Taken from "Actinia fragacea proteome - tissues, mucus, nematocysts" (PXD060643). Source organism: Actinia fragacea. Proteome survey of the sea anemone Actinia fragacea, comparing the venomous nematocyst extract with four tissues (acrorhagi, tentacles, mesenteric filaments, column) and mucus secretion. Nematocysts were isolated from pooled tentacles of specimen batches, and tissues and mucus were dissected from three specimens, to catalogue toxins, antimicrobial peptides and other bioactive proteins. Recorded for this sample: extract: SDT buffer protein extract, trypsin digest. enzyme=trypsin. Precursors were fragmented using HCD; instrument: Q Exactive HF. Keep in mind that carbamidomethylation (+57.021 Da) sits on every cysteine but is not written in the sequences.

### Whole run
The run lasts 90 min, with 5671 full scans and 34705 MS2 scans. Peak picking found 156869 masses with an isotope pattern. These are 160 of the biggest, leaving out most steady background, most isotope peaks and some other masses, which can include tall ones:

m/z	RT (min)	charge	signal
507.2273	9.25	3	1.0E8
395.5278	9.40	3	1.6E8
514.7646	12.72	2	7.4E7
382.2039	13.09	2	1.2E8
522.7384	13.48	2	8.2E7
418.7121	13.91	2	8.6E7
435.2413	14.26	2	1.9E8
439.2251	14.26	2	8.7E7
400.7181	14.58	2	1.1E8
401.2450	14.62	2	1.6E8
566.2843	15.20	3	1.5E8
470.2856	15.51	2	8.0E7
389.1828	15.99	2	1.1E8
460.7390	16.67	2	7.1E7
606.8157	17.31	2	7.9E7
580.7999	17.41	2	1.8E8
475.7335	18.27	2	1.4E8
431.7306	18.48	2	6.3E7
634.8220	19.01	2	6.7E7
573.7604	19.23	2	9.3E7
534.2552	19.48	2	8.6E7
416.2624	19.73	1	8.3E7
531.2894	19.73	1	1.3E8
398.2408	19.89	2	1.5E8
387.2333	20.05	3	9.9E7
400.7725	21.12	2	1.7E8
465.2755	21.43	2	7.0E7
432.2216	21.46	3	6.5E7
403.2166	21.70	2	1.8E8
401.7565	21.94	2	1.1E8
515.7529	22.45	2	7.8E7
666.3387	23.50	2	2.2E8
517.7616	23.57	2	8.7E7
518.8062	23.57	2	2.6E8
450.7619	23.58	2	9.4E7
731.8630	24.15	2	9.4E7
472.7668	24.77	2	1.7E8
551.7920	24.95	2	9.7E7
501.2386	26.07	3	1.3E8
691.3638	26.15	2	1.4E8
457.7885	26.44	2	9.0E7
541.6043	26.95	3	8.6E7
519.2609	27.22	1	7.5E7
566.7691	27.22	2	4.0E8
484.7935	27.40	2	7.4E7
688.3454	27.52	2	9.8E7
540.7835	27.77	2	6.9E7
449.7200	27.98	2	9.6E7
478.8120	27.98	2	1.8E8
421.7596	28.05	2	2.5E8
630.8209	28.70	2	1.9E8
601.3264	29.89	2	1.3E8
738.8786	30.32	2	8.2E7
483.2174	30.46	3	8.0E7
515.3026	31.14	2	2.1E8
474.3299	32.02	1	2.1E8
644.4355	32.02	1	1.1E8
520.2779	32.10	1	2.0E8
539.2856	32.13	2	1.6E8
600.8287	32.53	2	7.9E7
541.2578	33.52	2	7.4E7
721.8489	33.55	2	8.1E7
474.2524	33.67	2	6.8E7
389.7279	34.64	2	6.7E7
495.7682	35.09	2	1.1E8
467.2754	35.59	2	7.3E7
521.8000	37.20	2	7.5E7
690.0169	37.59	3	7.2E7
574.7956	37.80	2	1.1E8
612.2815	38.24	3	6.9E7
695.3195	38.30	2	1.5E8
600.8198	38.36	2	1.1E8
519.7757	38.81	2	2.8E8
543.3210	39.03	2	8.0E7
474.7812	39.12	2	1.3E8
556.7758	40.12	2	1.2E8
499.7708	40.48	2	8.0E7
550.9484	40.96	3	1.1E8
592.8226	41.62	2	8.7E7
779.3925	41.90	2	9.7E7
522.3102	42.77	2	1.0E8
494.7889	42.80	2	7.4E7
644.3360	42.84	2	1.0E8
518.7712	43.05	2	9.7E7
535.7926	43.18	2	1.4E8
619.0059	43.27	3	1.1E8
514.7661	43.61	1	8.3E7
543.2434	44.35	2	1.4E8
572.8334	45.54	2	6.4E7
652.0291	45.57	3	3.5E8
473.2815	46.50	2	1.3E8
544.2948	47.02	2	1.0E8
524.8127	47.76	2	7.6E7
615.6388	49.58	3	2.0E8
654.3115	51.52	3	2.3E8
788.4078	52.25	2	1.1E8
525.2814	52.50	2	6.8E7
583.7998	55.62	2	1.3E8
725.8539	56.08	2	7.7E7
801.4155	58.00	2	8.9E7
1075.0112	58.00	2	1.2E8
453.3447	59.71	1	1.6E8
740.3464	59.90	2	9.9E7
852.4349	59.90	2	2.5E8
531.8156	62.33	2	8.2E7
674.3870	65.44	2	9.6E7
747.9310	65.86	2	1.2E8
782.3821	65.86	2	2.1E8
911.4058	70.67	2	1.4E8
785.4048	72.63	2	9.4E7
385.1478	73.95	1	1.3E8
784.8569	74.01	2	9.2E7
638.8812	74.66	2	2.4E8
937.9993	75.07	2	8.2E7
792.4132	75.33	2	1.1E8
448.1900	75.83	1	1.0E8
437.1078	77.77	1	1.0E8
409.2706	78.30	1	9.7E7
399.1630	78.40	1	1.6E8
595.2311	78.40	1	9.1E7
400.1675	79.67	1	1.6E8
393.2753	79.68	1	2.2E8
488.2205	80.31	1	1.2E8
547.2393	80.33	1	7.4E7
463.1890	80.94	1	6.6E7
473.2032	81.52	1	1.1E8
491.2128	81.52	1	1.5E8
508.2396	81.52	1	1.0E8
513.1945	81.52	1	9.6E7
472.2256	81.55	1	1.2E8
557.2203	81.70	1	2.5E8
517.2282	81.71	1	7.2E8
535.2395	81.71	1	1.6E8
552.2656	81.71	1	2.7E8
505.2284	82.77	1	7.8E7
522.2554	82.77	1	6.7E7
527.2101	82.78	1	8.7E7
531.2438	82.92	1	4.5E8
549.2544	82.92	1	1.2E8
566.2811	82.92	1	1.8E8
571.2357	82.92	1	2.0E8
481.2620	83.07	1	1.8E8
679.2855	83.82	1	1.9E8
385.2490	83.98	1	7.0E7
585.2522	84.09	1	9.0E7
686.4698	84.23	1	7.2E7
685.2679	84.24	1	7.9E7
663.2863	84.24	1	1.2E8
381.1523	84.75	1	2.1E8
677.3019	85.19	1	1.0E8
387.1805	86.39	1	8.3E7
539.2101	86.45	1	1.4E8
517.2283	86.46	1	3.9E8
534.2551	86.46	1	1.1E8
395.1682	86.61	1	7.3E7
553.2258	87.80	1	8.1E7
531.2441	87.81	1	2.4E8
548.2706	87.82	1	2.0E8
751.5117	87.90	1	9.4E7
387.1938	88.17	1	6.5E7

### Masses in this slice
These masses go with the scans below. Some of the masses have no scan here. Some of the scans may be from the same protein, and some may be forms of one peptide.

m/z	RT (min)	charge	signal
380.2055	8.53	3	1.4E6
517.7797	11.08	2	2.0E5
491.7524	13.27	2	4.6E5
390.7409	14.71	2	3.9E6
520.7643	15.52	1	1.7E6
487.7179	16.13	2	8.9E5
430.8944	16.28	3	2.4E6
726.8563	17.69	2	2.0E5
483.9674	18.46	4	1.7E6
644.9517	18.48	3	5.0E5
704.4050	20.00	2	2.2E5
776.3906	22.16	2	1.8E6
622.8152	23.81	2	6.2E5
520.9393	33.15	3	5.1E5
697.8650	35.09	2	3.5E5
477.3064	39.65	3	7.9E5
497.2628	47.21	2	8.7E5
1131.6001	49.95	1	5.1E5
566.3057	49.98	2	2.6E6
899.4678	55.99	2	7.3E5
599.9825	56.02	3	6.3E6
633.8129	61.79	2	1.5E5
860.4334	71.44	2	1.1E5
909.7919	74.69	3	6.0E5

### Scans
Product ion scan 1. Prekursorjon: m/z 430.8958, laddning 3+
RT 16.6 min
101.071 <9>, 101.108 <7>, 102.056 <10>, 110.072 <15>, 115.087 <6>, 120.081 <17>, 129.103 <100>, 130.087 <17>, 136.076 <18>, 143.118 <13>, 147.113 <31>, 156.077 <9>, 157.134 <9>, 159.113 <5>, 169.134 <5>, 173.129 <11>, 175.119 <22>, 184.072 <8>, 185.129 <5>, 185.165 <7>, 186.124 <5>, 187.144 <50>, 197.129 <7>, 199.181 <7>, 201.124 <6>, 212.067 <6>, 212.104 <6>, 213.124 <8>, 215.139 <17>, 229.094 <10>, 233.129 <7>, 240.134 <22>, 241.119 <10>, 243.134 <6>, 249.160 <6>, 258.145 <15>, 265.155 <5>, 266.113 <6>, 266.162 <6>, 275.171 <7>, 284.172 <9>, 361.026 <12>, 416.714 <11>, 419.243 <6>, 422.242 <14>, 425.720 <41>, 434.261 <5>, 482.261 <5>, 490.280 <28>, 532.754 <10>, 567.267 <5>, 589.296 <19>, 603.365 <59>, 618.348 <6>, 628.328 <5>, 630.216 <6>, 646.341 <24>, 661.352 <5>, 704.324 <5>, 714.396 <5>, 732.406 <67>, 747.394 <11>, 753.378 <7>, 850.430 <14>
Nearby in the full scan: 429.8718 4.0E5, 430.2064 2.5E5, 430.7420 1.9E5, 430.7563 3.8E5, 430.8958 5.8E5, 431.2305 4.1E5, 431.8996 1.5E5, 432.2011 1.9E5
Ranking:
* NNVIPNAHFHK: almost certain
From: 60S ribosomal protein L13 (LOC116297837, A0A6P8I3C7, Actinia tenebrosa)
Explained peaks: Imm-K = 101.11, Imm-H = 110.07, Imm-F = 120.08, y1-H2O = 129.10, y1-NH3 = 130.09, y1 = 147.11, b2-NH3 = 212.07, b2 = 229.09, y2-H2O = 266.16, y2 = 284.17, y7^2 = 425.72, y8^2 = 482.26, y6 = 753.38, y7 = 850.43

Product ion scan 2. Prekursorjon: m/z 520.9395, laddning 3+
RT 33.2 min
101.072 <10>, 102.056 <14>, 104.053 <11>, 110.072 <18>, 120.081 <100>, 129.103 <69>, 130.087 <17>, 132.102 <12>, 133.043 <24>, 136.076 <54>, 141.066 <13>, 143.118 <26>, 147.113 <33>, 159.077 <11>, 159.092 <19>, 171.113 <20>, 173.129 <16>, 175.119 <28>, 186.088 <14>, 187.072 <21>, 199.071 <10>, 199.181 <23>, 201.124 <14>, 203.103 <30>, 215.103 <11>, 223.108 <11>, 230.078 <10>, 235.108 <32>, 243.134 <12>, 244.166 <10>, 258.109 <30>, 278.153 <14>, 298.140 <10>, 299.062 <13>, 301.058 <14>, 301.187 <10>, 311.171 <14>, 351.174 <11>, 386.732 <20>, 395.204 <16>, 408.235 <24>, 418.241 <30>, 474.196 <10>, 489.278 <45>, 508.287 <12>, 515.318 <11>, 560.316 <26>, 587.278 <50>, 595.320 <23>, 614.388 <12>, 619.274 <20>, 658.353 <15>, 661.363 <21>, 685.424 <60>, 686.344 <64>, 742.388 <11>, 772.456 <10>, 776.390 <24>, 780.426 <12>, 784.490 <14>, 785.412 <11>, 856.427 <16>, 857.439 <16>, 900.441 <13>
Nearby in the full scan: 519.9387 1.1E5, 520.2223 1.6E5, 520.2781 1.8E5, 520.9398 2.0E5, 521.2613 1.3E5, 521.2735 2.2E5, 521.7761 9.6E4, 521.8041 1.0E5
Ranking:
* RDDSLVVDTAAGSVR: almost certain
From: Carboxylic ester hydrolase (LOC116299093, A0A6P8I6I9, Actinia tenebrosa)
Explained peaks: y1 = 175.12, y4 = 418.24, b4 = 474.20, y5 = 489.28, y6 = 560.32, b5 = 587.28, a6 = 658.35, y7 = 661.36, b6 = 686.34, y8 = 776.39, b7 = 785.41, b8 = 900.44

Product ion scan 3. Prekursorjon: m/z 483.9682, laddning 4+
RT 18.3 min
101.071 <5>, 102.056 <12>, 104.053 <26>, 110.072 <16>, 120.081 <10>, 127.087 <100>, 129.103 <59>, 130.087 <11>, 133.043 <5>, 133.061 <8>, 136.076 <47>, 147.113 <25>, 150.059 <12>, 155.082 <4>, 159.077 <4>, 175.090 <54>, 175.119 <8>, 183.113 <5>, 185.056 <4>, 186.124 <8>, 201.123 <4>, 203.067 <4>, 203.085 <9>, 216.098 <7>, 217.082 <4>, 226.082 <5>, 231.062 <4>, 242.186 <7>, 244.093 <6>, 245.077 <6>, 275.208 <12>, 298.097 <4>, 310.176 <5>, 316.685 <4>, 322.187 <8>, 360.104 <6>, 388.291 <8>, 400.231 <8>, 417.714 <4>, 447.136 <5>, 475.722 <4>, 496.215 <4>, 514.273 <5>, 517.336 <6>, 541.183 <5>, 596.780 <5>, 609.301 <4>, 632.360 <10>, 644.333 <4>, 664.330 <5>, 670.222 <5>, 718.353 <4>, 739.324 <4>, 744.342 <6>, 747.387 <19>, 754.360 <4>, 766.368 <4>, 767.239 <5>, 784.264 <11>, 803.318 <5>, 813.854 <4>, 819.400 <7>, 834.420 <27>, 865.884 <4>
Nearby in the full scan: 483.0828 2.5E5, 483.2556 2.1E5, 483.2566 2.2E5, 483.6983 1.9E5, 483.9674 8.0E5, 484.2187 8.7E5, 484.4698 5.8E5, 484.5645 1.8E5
Ranking:
* AMNECHENLSDDELKK: almost certain
From: Calmodulin-like isoform X1 (LOC116309065, A0A6P8J5S5, Actinia tenebrosa)
Explained peaks: Imm-E = 102.06, Imm-M = 104.05, Imm-H = 110.07, y1-H2O = 129.10, y1-NH3 = 130.09, Imm-C(cam) = 133.04, y1 = 147.11, a2 = 175.09, b2 = 203.09, y2 = 275.21, y5^2 = 316.69, internal DDE = 360.10, y3 = 388.29, y7^2 = 417.71, internal SDDE = 447.14, y4 = 517.34, internal NECH = 541.18, y5 = 632.36, y11^2 = 664.33, y12^2 = 744.34, y6 = 747.39, y7 = 834.42, y14^2 = 865.88

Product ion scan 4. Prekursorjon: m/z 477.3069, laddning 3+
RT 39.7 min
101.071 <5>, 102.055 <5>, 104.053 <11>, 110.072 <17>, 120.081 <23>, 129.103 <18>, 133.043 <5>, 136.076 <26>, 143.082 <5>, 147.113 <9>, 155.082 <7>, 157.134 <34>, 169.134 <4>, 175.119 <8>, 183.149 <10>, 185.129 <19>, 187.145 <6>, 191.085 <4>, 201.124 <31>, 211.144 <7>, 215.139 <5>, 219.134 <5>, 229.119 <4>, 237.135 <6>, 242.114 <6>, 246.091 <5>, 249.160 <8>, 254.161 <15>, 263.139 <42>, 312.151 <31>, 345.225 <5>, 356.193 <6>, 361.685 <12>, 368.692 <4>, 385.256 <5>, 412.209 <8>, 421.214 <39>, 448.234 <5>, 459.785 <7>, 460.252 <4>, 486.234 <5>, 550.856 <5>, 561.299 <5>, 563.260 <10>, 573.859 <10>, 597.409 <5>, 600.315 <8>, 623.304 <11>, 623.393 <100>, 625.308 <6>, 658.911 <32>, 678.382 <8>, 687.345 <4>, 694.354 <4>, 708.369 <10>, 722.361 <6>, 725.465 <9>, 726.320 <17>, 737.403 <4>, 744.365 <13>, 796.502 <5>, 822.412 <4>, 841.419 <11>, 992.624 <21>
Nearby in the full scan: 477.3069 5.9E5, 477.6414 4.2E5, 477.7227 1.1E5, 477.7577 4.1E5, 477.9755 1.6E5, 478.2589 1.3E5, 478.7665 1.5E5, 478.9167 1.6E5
Ranking:
* IAPRPVAGAIRPIV: highly likely
From: 60S ribosomal protein L13 (LOC116297837, A0A6P8I3C7, Actinia tenebrosa)
Explained peaks: a2 = 157.13, b2 = 185.13, y5 = 597.41, y12^2 = 623.39, y13^2 = 658.91, y7 = 725.47, y8 = 796.50, y10 = 992.62

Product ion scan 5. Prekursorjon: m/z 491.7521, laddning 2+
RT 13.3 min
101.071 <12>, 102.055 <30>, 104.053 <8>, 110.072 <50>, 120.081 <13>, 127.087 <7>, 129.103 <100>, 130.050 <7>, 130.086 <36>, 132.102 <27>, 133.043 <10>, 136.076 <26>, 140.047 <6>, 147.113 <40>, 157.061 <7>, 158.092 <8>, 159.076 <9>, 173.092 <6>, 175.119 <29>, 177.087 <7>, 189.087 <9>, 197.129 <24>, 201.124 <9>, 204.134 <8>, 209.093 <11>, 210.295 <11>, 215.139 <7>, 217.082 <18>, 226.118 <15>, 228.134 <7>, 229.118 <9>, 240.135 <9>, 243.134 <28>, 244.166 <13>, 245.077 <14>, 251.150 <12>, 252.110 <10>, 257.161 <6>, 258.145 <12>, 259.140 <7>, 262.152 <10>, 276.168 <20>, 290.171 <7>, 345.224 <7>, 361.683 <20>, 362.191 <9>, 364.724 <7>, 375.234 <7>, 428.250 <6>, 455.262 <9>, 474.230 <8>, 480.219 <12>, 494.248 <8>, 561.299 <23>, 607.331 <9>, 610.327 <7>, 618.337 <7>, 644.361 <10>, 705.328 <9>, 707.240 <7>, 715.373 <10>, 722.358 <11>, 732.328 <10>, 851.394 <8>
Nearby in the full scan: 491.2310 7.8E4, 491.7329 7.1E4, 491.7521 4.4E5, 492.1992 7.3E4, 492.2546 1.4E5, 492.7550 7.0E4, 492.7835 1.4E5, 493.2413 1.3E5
Ranking:
* NKHNLDEI: highly likely
From: Calmodulin-like isoform X1 (LOC116309065, A0A6P8J5S5, Actinia tenebrosa)
Explained peaks: Imm-E = 102.06, Imm-H = 110.07, y1 = 132.10, b2-NH3 = 226.12, y2-H2O = 243.13, b6^2 = 361.68, b3-H2O = 362.19, internal HNLD = 480.22, b4 = 494.25, b5 = 607.33, b6-NH3 = 705.33, b6 = 722.36, b7 = 851.39

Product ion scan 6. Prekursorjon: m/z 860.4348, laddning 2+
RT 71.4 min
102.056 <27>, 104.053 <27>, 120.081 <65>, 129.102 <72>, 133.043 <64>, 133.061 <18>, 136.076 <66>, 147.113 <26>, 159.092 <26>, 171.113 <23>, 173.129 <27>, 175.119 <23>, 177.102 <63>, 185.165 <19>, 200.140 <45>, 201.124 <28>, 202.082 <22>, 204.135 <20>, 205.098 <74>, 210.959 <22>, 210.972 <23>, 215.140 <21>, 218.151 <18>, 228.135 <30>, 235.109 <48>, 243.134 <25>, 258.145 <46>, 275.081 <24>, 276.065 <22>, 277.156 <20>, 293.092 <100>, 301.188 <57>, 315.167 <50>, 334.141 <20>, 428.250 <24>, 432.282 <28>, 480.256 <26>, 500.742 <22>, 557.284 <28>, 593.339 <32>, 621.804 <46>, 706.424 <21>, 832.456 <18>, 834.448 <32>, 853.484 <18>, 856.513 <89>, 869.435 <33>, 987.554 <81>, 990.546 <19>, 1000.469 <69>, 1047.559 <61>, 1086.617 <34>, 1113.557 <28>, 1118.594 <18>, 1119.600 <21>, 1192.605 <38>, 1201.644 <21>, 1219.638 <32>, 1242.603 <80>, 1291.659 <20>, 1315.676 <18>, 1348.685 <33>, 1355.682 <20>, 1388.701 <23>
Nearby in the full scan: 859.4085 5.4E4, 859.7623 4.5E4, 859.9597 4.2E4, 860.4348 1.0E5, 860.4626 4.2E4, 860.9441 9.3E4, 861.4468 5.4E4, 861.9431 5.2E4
Ranking:
* GFEANDVMPDIVTLAK: almost certain
From: Alanine--glyoxylate aminotransferase 2, mitochondrial (LOC116306337, A0A6P8J3S5, Actinia tenebrosa)
Explained peaks: Imm-E = 102.06, Imm-M = 104.05, Imm-F = 120.08, y1-H2O = 129.10, y1 = 147.11, a2 = 177.10, y2-H2O = 200.14, y2-NH3 = 201.12, b2 = 205.10, y2 = 218.15, b3 = 334.14, y4 = 432.28, y8 = 856.51, y9 = 987.55, y10 = 1086.62, y11 = 1201.64, y12 = 1315.68

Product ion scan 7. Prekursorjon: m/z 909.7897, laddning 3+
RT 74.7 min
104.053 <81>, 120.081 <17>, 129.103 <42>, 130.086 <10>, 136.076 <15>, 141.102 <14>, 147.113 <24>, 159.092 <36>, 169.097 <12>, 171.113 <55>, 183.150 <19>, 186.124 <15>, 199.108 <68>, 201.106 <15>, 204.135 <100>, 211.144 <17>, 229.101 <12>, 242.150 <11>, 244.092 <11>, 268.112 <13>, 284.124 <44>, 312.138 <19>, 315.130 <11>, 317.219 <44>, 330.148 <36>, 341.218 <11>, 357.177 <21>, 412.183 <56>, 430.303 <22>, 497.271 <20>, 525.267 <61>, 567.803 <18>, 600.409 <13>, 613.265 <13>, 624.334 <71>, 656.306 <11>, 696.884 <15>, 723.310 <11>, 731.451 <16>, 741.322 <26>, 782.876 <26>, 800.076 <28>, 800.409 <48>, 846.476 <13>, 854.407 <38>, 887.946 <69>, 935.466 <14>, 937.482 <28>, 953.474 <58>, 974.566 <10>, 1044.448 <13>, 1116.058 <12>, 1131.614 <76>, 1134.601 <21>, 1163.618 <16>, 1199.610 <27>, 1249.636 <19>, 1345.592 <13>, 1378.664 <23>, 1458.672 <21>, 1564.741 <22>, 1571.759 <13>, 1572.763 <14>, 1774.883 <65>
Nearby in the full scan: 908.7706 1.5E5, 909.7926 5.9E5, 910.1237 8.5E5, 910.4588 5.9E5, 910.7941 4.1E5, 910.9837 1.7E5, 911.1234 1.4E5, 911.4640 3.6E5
Ranking:
* TPMPADQIVPIWEDCKDMGLLLGK: almost certain
From: Alanine--glyoxylate aminotransferase 2, mitochondrial (LOC116306337, A0A6P8J3S5, Actinia tenebrosa)
Explained peaks: Imm-M = 104.05, y1-H2O = 129.10, y1-NH3 = 130.09, internal PA-CO = 141.10, y1 = 147.11, Imm-W = 159.09, internal PA = 169.10, a2 = 171.11, internal PI-CO = 183.15, y2-H2O = 186.12, b2 = 199.11, internal PM-CO = 201.11, y2 = 204.14, internal PI = 211.14, internal PM = 229.10, internal QI = 242.15, internal DQ = 244.09, internal PAD = 284.12, b3-H2O = 312.14, internal ADQ = 315.13, y3 = 317.22, b3 = 330.15, internal QIV = 341.22, internal DQI = 357.18, internal PADQ = 412.18, y4 = 430.30, internal PADQI = 525.27, y10^2 = 567.80, y6 = 600.41, b6 = 613.27, internal PADQIV = 624.33, b7-H2O = 723.31, y7 = 731.45, b7 = 741.32, y13^2 = 782.88, y21^3 = 800.08, y21^3 isotope = 800.41, y8 = 846.48, b8 = 854.41, y15^2 = 887.95, b9-H2O = 935.47, y16^2 = 937.48, b9 = 953.47, y9 = 974.57, y10 = 1134.60, b11 = 1163.62, y21^2 = 1199.61, y11 = 1249.64, y12 = 1378.66, y13 = 1564.74, y15 = 1774.88

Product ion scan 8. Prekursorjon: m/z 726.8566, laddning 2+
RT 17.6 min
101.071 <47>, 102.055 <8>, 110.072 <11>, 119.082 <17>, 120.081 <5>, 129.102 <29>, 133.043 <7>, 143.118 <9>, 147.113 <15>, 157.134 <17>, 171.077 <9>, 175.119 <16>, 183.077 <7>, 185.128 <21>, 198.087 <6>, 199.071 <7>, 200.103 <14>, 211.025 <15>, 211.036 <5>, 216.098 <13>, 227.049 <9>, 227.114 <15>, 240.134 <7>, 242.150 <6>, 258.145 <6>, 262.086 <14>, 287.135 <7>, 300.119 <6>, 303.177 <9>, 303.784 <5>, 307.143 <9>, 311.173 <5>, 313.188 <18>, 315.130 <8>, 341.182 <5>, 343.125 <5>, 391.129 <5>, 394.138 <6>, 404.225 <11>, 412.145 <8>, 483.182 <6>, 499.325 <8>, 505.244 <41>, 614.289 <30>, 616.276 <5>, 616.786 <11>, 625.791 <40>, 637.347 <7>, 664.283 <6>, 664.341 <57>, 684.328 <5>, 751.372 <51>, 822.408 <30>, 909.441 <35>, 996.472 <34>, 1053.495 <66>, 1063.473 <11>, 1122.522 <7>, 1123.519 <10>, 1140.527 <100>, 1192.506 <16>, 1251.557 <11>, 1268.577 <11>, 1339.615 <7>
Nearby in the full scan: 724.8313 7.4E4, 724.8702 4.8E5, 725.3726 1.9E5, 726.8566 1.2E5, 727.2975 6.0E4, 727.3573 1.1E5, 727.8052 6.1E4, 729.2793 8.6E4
Ranking:
* IAQSGSSASPYTGAR: almost certain
From: Carboxylic ester hydrolase (LOC116299093, A0A6P8I6I9, Actinia tenebrosa)
Explained peaks: Imm-Q = 101.07, a2 = 157.13, y1 = 175.12, b2 = 185.13, internal QS-H2O = 198.09, internal AQ = 200.10, internal QS = 216.10, internal AQS = 287.14, y3 = 303.18, b3 = 313.19, y4 = 404.23, y13-H2O^2 = 625.79, y6 = 664.34, b8-H2O = 684.33, y7 = 751.37, y8 = 822.41, y9 = 909.44, y10 = 996.47, y11 = 1053.50, y12-H2O = 1122.52, y12-H2O isotope = 1123.52, y12 = 1140.53, y13-NH3 = 1251.56, y13 = 1268.58, y14 = 1339.62

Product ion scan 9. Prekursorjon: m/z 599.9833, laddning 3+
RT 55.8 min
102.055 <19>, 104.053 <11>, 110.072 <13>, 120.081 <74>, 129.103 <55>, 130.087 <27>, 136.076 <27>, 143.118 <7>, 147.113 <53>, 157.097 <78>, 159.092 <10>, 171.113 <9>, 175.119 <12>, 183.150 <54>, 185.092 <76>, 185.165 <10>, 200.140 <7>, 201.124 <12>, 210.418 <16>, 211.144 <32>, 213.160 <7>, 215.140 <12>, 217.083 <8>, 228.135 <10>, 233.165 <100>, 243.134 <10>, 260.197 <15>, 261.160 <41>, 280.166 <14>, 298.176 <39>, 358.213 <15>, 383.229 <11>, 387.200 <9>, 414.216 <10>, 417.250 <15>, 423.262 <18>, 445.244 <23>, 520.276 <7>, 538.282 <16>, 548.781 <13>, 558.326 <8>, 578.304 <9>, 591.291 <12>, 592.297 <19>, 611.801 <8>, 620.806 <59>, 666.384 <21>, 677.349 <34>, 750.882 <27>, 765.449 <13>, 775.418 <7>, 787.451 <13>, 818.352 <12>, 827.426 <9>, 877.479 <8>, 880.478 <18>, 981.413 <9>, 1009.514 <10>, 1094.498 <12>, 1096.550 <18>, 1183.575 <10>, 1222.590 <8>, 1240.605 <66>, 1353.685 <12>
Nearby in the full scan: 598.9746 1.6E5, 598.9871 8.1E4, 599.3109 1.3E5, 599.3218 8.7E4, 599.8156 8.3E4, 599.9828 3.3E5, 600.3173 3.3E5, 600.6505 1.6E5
Ranking:
* SPIFIGSSEDVKDYLK: almost certain
From: Fructose-1,6-bisphosphatase isozyme 2 (LOC116299279, A0A6P8I5E0, Actinia tenebrosa)
Explained peaks: Imm-E = 102.06, Imm-F = 120.08, y1-H2O = 129.10, y1-NH3 = 130.09, Imm-Y = 136.08, internal IG-CO = 143.12, y1 = 147.11, a2 = 157.10, internal IG = 171.11, internal PI-CO = 183.15, b2 = 185.09, internal PI = 211.14, internal SE = 217.08, internal IF-CO = 233.17, y2 = 260.20, internal IF = 261.16, b3-H2O = 280.17, b3 = 298.18, internal PIF = 358.21, y6^2 = 383.23, a4 = 417.25, y3 = 423.26, b4 = 445.24, y4-H2O = 520.28, y4 = 538.28, y9^2 = 548.78, b5 = 558.33, y10^2 = 592.30, y11-H2O^2 = 611.80, y11^2 = 620.81, y5 = 666.38, y12^2 = 677.35, y13^2 = 750.88, y6 = 765.45, y7 = 880.48, y8 = 1009.51, y9 = 1096.55, y10 = 1183.58, y11-H2O = 1222.59, y11 = 1240.61, y12 = 1353.69

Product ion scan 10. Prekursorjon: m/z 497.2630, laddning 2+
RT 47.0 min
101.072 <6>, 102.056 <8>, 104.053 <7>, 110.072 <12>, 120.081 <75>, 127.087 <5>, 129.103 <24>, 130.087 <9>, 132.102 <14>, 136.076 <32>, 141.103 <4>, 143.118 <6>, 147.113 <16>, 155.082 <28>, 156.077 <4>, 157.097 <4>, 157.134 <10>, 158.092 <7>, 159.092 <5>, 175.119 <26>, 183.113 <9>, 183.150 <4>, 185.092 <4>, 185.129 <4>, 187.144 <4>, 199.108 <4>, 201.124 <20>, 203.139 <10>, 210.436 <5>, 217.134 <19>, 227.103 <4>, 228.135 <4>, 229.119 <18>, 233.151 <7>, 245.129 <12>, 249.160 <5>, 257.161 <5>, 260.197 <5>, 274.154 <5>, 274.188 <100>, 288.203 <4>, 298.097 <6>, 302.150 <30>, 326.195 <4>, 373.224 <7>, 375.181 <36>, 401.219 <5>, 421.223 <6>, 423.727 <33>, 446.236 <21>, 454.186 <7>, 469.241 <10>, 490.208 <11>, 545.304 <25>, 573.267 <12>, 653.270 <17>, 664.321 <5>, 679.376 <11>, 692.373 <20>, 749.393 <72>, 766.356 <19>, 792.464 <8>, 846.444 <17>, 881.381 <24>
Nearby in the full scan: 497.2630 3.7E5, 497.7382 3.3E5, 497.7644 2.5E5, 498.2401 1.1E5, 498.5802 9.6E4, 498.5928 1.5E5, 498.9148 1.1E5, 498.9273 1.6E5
Ranking:
* FPGFVGDVR: almost certain
From: Alanine--glyoxylate aminotransferase 2, mitochondrial (LOC116306337, A0A6P8J3S5, Actinia tenebrosa)
Explained peaks: Imm-F = 120.08, internal PG-CO = 127.09, internal VG-CO = 129.10, internal PG = 155.08, internal VG = 157.10, y1-NH3 = 158.09, y1 = 175.12, a2 = 217.13, b2 = 245.13, y2-NH3 = 257.16, a3 = 274.15, y2 = 274.19, b3 = 302.15, internal PGFV = 401.22, y8^2 = 423.73, y4 = 446.24, y5 = 545.30, internal PGFVGD = 573.27, y6 = 692.37, y7 = 749.39, y8 = 846.44

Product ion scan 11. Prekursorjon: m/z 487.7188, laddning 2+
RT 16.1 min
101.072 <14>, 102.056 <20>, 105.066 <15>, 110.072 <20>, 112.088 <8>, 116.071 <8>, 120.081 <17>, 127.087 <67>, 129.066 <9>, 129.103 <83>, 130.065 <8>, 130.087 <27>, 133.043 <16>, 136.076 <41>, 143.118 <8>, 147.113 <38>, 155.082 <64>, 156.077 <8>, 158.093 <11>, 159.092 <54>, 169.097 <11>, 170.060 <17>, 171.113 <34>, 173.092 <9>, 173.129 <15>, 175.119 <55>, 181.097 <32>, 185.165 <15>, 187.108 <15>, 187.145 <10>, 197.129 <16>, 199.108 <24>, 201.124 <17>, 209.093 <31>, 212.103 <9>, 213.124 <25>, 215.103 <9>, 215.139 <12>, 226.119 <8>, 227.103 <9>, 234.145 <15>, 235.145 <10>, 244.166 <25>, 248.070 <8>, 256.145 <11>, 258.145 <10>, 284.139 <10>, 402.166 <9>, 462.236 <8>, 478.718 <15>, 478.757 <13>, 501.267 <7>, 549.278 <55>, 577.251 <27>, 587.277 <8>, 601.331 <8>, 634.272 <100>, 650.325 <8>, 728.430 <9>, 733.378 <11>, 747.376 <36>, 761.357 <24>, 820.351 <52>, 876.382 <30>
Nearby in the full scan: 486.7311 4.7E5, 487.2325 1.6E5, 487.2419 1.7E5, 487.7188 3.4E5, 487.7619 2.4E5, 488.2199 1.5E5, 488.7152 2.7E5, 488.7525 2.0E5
Ranking:
* GPWGGANCR: almost certain
From: Alanine--glyoxylate aminotransferase 2, mitochondrial (LOC116306337, A0A6P8J3S5, Actinia tenebrosa)
Explained peaks: Imm-R-NH3 = 112.09, a2 = 127.09, Imm-C(cam) = 133.04, b2 = 155.08, y1-NH3 = 158.09, Imm-W = 159.09, y1 = 175.12, y7-NH3^2 = 402.17, y5 = 577.25, y6 = 634.27, y7 = 820.35

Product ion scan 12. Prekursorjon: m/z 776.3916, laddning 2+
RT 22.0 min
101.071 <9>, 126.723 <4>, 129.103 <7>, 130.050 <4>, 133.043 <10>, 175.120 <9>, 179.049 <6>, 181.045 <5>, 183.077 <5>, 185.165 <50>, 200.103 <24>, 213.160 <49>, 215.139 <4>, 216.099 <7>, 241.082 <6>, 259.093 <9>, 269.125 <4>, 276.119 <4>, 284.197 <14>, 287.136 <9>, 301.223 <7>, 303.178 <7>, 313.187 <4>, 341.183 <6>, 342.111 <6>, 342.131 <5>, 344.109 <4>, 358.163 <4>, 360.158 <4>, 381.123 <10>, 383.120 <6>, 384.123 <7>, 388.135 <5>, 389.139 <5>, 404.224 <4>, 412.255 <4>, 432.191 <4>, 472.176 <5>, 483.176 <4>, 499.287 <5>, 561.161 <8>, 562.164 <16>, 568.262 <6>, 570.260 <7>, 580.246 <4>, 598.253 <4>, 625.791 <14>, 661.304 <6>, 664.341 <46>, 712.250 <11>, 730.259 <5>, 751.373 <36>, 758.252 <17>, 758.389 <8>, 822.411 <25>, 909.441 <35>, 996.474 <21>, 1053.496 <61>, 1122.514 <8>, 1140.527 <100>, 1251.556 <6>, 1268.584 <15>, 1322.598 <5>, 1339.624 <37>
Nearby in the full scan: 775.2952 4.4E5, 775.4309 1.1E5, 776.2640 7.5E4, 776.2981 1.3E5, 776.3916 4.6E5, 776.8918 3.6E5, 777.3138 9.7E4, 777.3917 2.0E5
Relative to scan 8, this peptide measures about 99.07 Da heavier. Shared peaks include that scan's y7, y8, y9, y10, y11, y12, y13 and y14. Shifted by that mass: that scan's b2 to 284.20 (b3 here), b3 to 412.26 (b4 here).
Ranking:
* VIAQSGSSASPYTGAR: almost certain
From: Carboxylic ester hydrolase (LOC116299093, A0A6P8I6I9, Actinia tenebrosa)
Explained peaks: Imm-Q = 101.07, y1 = 175.12, a2 = 185.17, internal AQ = 200.10, b2 = 213.16, internal QS = 216.10, internal AQS-H2O = 269.13, b3 = 284.20, internal AQS = 287.14, y3 = 303.18, internal IAQ = 313.19, y4 = 404.22, b4 = 412.26, b5 = 499.29, y13-H2O^2 = 625.79, y14-H2O^2 = 661.30, y6 = 664.34, y7 = 751.37, y8 = 822.41, y9 = 909.44, y10 = 996.47, y11 = 1053.50, y12-H2O = 1122.51, y12 = 1140.53, y13-NH3 = 1251.56, y13 = 1268.58, y14-NH3 = 1322.60, y14 = 1339.62

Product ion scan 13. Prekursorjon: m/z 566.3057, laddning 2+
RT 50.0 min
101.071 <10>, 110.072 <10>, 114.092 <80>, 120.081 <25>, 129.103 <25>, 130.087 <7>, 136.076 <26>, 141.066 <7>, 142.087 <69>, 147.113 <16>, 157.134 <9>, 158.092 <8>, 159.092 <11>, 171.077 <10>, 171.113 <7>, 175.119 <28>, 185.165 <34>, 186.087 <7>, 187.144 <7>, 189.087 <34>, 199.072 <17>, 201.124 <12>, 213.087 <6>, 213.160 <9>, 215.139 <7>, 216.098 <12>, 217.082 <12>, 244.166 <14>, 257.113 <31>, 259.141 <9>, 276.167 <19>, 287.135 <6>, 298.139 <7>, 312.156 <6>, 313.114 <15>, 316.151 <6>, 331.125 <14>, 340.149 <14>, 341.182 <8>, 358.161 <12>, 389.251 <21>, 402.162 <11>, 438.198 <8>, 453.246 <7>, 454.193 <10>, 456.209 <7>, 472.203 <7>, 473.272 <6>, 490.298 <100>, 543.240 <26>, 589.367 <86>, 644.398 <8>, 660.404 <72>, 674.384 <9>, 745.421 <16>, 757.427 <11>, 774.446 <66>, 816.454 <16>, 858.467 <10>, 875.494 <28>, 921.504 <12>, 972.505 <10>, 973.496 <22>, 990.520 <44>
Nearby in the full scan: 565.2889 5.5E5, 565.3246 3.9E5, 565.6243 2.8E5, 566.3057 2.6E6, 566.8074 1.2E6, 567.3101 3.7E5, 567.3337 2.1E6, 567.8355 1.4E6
Ranking:
* [Acetyl]-VDTNAVTLTR: almost certain
From: Fructose-1,6-bisphosphatase isozyme 2 (LOC116299279, A0A6P8I5E0, Actinia tenebrosa)
Explained peaks: a1 = 114.09, b1 = 142.09, y1-NH3 = 158.09, internal AV = 171.11, y1 = 175.12, internal NA = 186.09, internal TL-CO = 187.14, internal DT-CO = 189.09, internal DT-H2O = 199.07, internal VT = 201.12, internal TL = 215.14, internal TN = 216.10, internal DT = 217.08, b2 = 257.11, y2-NH3 = 259.14, y2 = 276.17, internal TNA = 287.14, internal DTN-H2O = 313.11, internal DTN = 331.13, b3-H2O = 340.15, b3 = 358.16, y3 = 389.25, internal DTNA = 402.16, b4-H2O = 454.19, b4 = 472.20, y4-NH3 = 473.27, y4 = 490.30, b5 = 543.24, y5 = 589.37, y6 = 660.40, y7-NH3 = 757.43, y7 = 774.45, y8-NH3 = 858.47, y8 = 875.49, y9-H2O = 972.51, y9-NH3 = 973.50, y9 = 990.52

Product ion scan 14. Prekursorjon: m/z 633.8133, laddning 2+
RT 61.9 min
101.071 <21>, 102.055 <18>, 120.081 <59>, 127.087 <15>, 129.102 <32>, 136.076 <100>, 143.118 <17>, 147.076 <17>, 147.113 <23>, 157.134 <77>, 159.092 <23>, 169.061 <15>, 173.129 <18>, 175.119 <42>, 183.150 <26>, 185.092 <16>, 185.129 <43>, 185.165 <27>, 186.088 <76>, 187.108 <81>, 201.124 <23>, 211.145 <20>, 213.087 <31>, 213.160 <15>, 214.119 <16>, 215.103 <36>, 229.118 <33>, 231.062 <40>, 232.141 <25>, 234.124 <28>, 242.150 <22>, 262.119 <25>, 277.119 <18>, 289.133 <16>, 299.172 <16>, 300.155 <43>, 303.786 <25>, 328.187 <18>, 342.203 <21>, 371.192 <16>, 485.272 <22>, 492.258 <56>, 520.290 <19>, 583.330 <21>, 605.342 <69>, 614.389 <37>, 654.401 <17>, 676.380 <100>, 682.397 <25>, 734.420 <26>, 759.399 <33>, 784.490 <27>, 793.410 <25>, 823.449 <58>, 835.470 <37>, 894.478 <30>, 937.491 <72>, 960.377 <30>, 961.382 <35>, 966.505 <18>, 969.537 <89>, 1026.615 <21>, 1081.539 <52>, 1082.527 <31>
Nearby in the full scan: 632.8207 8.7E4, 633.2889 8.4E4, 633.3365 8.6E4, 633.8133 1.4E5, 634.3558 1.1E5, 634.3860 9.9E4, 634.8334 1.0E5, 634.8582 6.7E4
Ranking:
* DDVNFAISVMR: almost certain
From: Alanine--glyoxylate aminotransferase 2, mitochondrial (LOC116306337, A0A6P8J3S5, Actinia tenebrosa)
Explained peaks: Imm-F = 120.08, y1 = 175.12, b2 = 231.06, y2-NH3 = 289.13, y4 = 492.26, y5 = 605.34, y6 = 676.38, y7 = 823.45, y8 = 937.49

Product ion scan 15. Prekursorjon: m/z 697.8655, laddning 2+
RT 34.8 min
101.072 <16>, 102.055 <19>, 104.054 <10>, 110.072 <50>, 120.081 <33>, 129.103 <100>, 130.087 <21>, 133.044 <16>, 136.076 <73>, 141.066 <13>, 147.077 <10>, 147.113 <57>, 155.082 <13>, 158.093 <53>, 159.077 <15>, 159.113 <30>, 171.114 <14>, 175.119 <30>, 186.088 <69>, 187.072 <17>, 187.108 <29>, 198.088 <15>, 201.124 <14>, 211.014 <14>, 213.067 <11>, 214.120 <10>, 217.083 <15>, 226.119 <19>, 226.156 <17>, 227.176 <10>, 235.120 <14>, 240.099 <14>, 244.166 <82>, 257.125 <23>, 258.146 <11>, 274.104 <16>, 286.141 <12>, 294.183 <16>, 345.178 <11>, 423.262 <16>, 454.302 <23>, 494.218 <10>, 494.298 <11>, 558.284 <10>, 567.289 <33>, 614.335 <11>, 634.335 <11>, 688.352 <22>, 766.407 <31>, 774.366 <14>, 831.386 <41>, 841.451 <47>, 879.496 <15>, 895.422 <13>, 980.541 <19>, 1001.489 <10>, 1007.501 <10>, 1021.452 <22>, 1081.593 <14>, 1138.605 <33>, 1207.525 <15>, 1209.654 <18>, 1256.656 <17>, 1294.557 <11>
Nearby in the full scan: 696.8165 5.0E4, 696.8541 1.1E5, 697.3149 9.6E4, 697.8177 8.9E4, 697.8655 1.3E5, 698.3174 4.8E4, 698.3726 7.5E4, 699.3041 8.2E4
Ranking:
* NAAGTTLSNAAYLK: highly likely
From: Hedgehog protein (LOC116297198, A0A6P8I9B2, Actinia tenebrosa)
Explained peaks: y1-H2O = 129.10, y1-NH3 = 130.09, Imm-Y = 136.08, y1 = 147.11, a2 = 158.09, b2 = 186.09, b3-NH3 = 240.10, b3 = 257.13, y3 = 423.26, y4 = 494.30, y7 = 766.41, y8 = 879.50, y9 = 980.54, y10 = 1081.59, y11 = 1138.61, y12 = 1209.65

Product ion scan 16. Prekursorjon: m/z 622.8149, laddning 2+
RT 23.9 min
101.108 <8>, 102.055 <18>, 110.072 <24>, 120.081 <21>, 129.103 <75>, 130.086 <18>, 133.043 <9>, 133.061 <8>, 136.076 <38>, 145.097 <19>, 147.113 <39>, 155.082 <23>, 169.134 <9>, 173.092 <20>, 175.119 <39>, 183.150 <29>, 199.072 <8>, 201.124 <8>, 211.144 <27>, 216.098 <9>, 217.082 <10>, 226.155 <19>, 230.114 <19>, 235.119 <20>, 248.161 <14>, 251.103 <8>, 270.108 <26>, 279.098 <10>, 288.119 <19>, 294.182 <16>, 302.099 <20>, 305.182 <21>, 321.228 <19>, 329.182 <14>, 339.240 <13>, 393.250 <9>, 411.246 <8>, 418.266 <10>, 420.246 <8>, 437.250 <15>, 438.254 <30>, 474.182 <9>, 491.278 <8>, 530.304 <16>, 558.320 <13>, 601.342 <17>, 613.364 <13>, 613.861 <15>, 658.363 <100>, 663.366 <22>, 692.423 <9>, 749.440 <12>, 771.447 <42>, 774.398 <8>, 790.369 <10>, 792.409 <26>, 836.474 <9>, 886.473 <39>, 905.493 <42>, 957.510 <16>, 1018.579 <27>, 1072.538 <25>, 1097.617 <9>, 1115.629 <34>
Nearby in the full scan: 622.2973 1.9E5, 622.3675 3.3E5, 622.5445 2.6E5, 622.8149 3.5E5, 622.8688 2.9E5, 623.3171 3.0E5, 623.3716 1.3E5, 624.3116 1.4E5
Ranking:
* ATDADLGANAAVR: almost certain
From: Hedgehog protein (LOC116297198, A0A6P8I9B2, Actinia tenebrosa)
Explained peaks: a2 = 145.10, b2-H2O = 155.08, b2 = 173.09, y1 = 175.12, b3-H2O = 270.11, b3 = 288.12, internal DAD = 302.10, b5 = 474.18, y5 = 530.30, y6 = 601.34, y7 = 658.36, y8 = 771.45, y9 = 886.47, y10 = 957.51, y11 = 1072.54

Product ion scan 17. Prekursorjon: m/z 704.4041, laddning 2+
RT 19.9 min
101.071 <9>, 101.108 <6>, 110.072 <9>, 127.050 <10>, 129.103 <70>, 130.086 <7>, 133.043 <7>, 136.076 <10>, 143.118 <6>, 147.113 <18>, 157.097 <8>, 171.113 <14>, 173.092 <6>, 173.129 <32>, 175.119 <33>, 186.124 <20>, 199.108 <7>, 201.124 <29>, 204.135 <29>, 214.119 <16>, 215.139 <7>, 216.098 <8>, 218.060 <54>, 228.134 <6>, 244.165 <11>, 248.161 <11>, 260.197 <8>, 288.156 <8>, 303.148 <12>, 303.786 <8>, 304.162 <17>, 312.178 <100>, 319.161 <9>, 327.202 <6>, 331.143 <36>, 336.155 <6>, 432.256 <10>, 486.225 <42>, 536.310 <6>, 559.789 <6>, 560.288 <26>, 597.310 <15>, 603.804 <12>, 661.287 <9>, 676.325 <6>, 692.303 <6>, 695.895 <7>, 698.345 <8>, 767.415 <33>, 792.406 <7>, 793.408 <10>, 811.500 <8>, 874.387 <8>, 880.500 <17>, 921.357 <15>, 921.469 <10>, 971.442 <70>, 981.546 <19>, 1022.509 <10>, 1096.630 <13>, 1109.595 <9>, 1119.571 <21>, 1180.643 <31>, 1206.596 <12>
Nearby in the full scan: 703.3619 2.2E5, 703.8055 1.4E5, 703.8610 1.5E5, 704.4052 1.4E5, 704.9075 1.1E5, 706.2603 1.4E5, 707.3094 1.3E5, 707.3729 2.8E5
Ranking:
* KVAQTIGIAVDHR: highly likely
From: 60S ribosomal protein L13 (LOC116297837, A0A6P8I3C7, Actinia tenebrosa)
Explained peaks: Imm-Q = 101.07, a1 = 101.11, Imm-H = 110.07, y1 = 175.12, y2 = 312.18, y5 = 597.31, precursor-NH3^2 = 695.90, y7 = 767.42, b8 = 811.50, y8 = 880.50, y9 = 981.55, b11 = 1096.63, y10 = 1109.60, y11 = 1180.64

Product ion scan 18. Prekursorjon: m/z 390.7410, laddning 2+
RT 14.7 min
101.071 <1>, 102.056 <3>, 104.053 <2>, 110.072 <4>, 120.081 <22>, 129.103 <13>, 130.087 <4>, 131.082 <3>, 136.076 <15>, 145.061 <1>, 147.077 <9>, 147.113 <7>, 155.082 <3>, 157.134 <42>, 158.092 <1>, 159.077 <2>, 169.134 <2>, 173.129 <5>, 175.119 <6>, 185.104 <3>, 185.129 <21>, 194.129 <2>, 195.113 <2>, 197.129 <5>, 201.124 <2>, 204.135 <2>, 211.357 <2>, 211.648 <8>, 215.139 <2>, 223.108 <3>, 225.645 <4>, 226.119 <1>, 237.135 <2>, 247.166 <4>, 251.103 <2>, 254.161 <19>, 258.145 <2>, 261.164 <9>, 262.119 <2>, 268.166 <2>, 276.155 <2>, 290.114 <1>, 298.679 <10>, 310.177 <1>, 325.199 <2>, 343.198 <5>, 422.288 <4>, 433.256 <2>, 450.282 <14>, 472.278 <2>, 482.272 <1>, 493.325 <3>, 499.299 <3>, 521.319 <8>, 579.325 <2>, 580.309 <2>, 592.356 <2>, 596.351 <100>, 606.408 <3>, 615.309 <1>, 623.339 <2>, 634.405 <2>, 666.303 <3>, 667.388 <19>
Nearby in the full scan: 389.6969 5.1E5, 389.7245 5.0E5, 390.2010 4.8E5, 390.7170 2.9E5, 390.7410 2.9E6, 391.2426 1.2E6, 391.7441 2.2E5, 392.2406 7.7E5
Against scan 4, the neutral mass is about 649.43 Da lighter. The peaks in common include scan 4's b2. Shifted by that mass, divided by the ion's charge: that scan's y10 to 343.20 (y4 here), y12^2 to 298.68 (y6^2 here).
Ranking:
* IAPRPVAG: almost certain
From: 60S ribosomal protein L13 (LOC116297837, A0A6P8I3C7, Actinia tenebrosa)
Explained peaks: y2 = 147.08, a2 = 157.13, internal PV-CO = 169.13, b2 = 185.13, internal PV = 197.13, internal PR = 254.16, internal PVA = 268.17, y6^2 = 298.68, internal APR = 325.20, y4 = 343.20, internal PRPV = 450.28, y5-NH3 = 482.27, y5 = 499.30, internal PRPVA = 521.32, y6-NH3 = 579.33, y6 = 596.35, a6 = 606.41, b6 = 634.41, y7 = 667.39

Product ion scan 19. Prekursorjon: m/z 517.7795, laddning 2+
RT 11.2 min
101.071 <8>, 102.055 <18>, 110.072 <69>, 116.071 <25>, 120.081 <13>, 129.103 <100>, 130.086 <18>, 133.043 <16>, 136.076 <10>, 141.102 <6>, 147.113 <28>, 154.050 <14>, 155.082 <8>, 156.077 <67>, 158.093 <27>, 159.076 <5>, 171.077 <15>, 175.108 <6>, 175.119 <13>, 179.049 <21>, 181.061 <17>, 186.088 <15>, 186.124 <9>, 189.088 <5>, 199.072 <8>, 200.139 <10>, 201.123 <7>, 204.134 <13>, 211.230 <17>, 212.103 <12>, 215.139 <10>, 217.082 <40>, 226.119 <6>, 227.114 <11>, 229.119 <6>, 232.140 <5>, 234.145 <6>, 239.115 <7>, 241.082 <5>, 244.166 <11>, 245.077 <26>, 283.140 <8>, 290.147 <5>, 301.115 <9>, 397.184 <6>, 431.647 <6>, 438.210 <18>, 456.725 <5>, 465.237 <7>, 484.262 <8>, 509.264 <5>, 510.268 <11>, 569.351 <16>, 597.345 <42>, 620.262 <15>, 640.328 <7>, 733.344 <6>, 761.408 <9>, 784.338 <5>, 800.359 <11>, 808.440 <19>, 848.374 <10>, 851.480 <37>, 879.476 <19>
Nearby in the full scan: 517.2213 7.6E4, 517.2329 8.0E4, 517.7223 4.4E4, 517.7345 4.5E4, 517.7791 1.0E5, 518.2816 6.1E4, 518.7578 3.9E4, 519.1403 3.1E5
Ranking:
* RNNVIPNAH: highly likely
From: 60S ribosomal protein L13 (LOC116297837, A0A6P8I3C7, Actinia tenebrosa)
Explained peaks: Imm-H = 110.07, y1 = 156.08, y2 = 227.11, internal PNA = 283.14, y4 = 438.21, b4 = 484.26, precursor-NH3^2 = 509.26, a5 = 569.35, b5 = 597.35, b7 = 808.44, a8 = 851.48, b8 = 879.48

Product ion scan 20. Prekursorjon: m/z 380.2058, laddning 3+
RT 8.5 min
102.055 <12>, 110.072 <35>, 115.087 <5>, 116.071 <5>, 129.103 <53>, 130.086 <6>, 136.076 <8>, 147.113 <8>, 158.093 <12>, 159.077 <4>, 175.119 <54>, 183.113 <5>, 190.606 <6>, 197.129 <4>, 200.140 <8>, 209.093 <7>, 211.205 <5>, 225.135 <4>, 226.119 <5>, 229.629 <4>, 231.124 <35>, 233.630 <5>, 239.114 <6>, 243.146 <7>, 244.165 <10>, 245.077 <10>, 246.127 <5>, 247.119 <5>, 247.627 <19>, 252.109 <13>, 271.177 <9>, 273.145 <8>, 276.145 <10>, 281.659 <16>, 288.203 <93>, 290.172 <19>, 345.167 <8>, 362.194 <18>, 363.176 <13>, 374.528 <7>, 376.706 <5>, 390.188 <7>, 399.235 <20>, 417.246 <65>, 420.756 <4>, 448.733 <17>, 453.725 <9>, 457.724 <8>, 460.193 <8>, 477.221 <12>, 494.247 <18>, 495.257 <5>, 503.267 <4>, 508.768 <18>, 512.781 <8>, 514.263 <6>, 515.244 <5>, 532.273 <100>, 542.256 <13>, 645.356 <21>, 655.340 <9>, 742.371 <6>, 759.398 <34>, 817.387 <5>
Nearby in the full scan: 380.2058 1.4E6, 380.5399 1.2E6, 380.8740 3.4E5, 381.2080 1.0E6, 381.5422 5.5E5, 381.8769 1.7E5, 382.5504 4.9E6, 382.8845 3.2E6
Ranking:
* NKHNLDEIR: almost certain
From: Calmodulin-like isoform X1 (LOC116309065, A0A6P8J5S5, Actinia tenebrosa)
Explained peaks: Imm-E = 102.06, Imm-H = 110.07, y1-NH3 = 158.09, y1 = 175.12, b3^2 = 190.61, b2-H2O = 225.14, b2-NH3 = 226.12, b4-NH3^2 = 239.11, b2 = 243.15, internal DE = 245.08, b4^2 = 247.63, internal HN = 252.11, y2-NH3 = 271.18, y2 = 288.20, b3-H2O = 362.19, b3-NH3 = 363.18, precursor-NH3^3 = 374.53, y3-H2O = 399.24, y3 = 417.25, y7^2 = 448.73, b4-NH3 = 477.22, b4 = 494.25, y8^2 = 512.78, y4-H2O = 514.26, y4-NH3 = 515.24, y4 = 532.27, y5 = 645.36, y6-NH3 = 742.37, y6 = 759.40

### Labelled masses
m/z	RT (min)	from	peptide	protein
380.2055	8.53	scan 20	NKHNLDEIR	Calmodulin-like isoform X1 (A0A6P8J5S5)
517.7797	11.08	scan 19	RNNVIPNAH	60S ribosomal protein L13 (A0A6P8I3C7)
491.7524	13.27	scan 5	NKHNLDEI	Calmodulin-like isoform X1 (A0A6P8J5S5)
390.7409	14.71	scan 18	IAPRPVAG	60S ribosomal protein L13 (A0A6P8I3C7)
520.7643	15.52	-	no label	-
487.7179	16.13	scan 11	GPWGGANCR	Alanine--glyoxylate aminotransferase 2, mitochondrial (A0A6P8J3S5)
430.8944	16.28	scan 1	NNVIPNAHFHK	60S ribosomal protein L13 (A0A6P8I3C7)
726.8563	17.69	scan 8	IAQSGSSASPYTGAR	Carboxylic ester hydrolase (A0A6P8I6I9)
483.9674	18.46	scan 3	AMNECHENLSDDELKK	Calmodulin-like isoform X1 (A0A6P8J5S5)
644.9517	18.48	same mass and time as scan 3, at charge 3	AMNECHENLSDDELKK	Calmodulin-like isoform X1 (A0A6P8J5S5)
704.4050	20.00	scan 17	KVAQTIGIAVDHR	60S ribosomal protein L13 (A0A6P8I3C7)
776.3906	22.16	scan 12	VIAQSGSSASPYTGAR	Carboxylic ester hydrolase (A0A6P8I6I9)
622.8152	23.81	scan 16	ATDADLGANAAVR	Hedgehog protein (A0A6P8I9B2)
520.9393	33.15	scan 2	RDDSLVVDTAAGSVR	Carboxylic ester hydrolase (A0A6P8I6I9)
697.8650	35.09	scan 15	NAAGTTLSNAAYLK	Hedgehog protein (A0A6P8I9B2)
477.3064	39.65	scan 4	IAPRPVAGAIRPIV	60S ribosomal protein L13 (A0A6P8I3C7)
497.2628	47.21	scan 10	FPGFVGDVR	Alanine--glyoxylate aminotransferase 2, mitochondrial (A0A6P8J3S5)
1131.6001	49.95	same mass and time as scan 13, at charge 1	[Acetyl]-VDTNAVTLTR	Fructose-1,6-bisphosphatase isozyme 2 (A0A6P8I5E0)
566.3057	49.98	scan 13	[Acetyl]-VDTNAVTLTR	Fructose-1,6-bisphosphatase isozyme 2 (A0A6P8I5E0)
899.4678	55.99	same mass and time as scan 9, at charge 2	SPIFIGSSEDVKDYLK	Fructose-1,6-bisphosphatase isozyme 2 (A0A6P8I5E0)
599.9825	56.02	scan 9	SPIFIGSSEDVKDYLK	Fructose-1,6-bisphosphatase isozyme 2 (A0A6P8I5E0)
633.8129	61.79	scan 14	DDVNFAISVMR	Alanine--glyoxylate aminotransferase 2, mitochondrial (A0A6P8J3S5)
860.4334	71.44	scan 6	GFEANDVMPDIVTLAK	Alanine--glyoxylate aminotransferase 2, mitochondrial (A0A6P8J3S5)
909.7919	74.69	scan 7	TPMPADQIVPIWEDCKDMGLLLGK	Alanine--glyoxylate aminotransferase 2, mitochondrial (A0A6P8J3S5)

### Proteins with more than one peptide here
- Scans 1, 4, 17, 18 and 19: 5 peptides of 60S ribosomal protein L13 (LOC116297837, A0A6P8I3C7, Actinia tenebrosa). These scans cover residues 5-16, 46-59 and 89-101 of its 211 residues.
- Scans 2, 8 and 12: 3 peptides of Carboxylic ester hydrolase (LOC116299093, A0A6P8I6I9, Actinia tenebrosa). These scans cover residues 22-36 and 242-257 of its 582 residues.
- Scans 3, 5 and 20: 3 peptides of Calmodulin-like isoform X1 (LOC116309065, A0A6P8J5S5, Actinia tenebrosa). These scans cover residues 114-122 and 144-159 of its 185 residues.
- Scans 6, 7, 10, 11 and 14: 5 peptides of Alanine--glyoxylate aminotransferase 2, mitochondrial (LOC116306337, A0A6P8J3S5, Actinia tenebrosa). These scans cover residues 227-235, 328-343, 417-425, 443-466 and 485-495 of its 506 residues.
- Scans 9 and 13: 2 peptides of Fructose-1,6-bisphosphatase isozyme 2 (LOC116299279, A0A6P8I5E0, Actinia tenebrosa). These scans cover residues 2-11 and 313-328 of its 338 residues.
- Scans 15 and 16: 2 peptides of Hedgehog protein (LOC116297198, A0A6P8I9B2, Actinia tenebrosa). These scans cover residues 2043-2055 and 2911-2924 of its 3496 residues.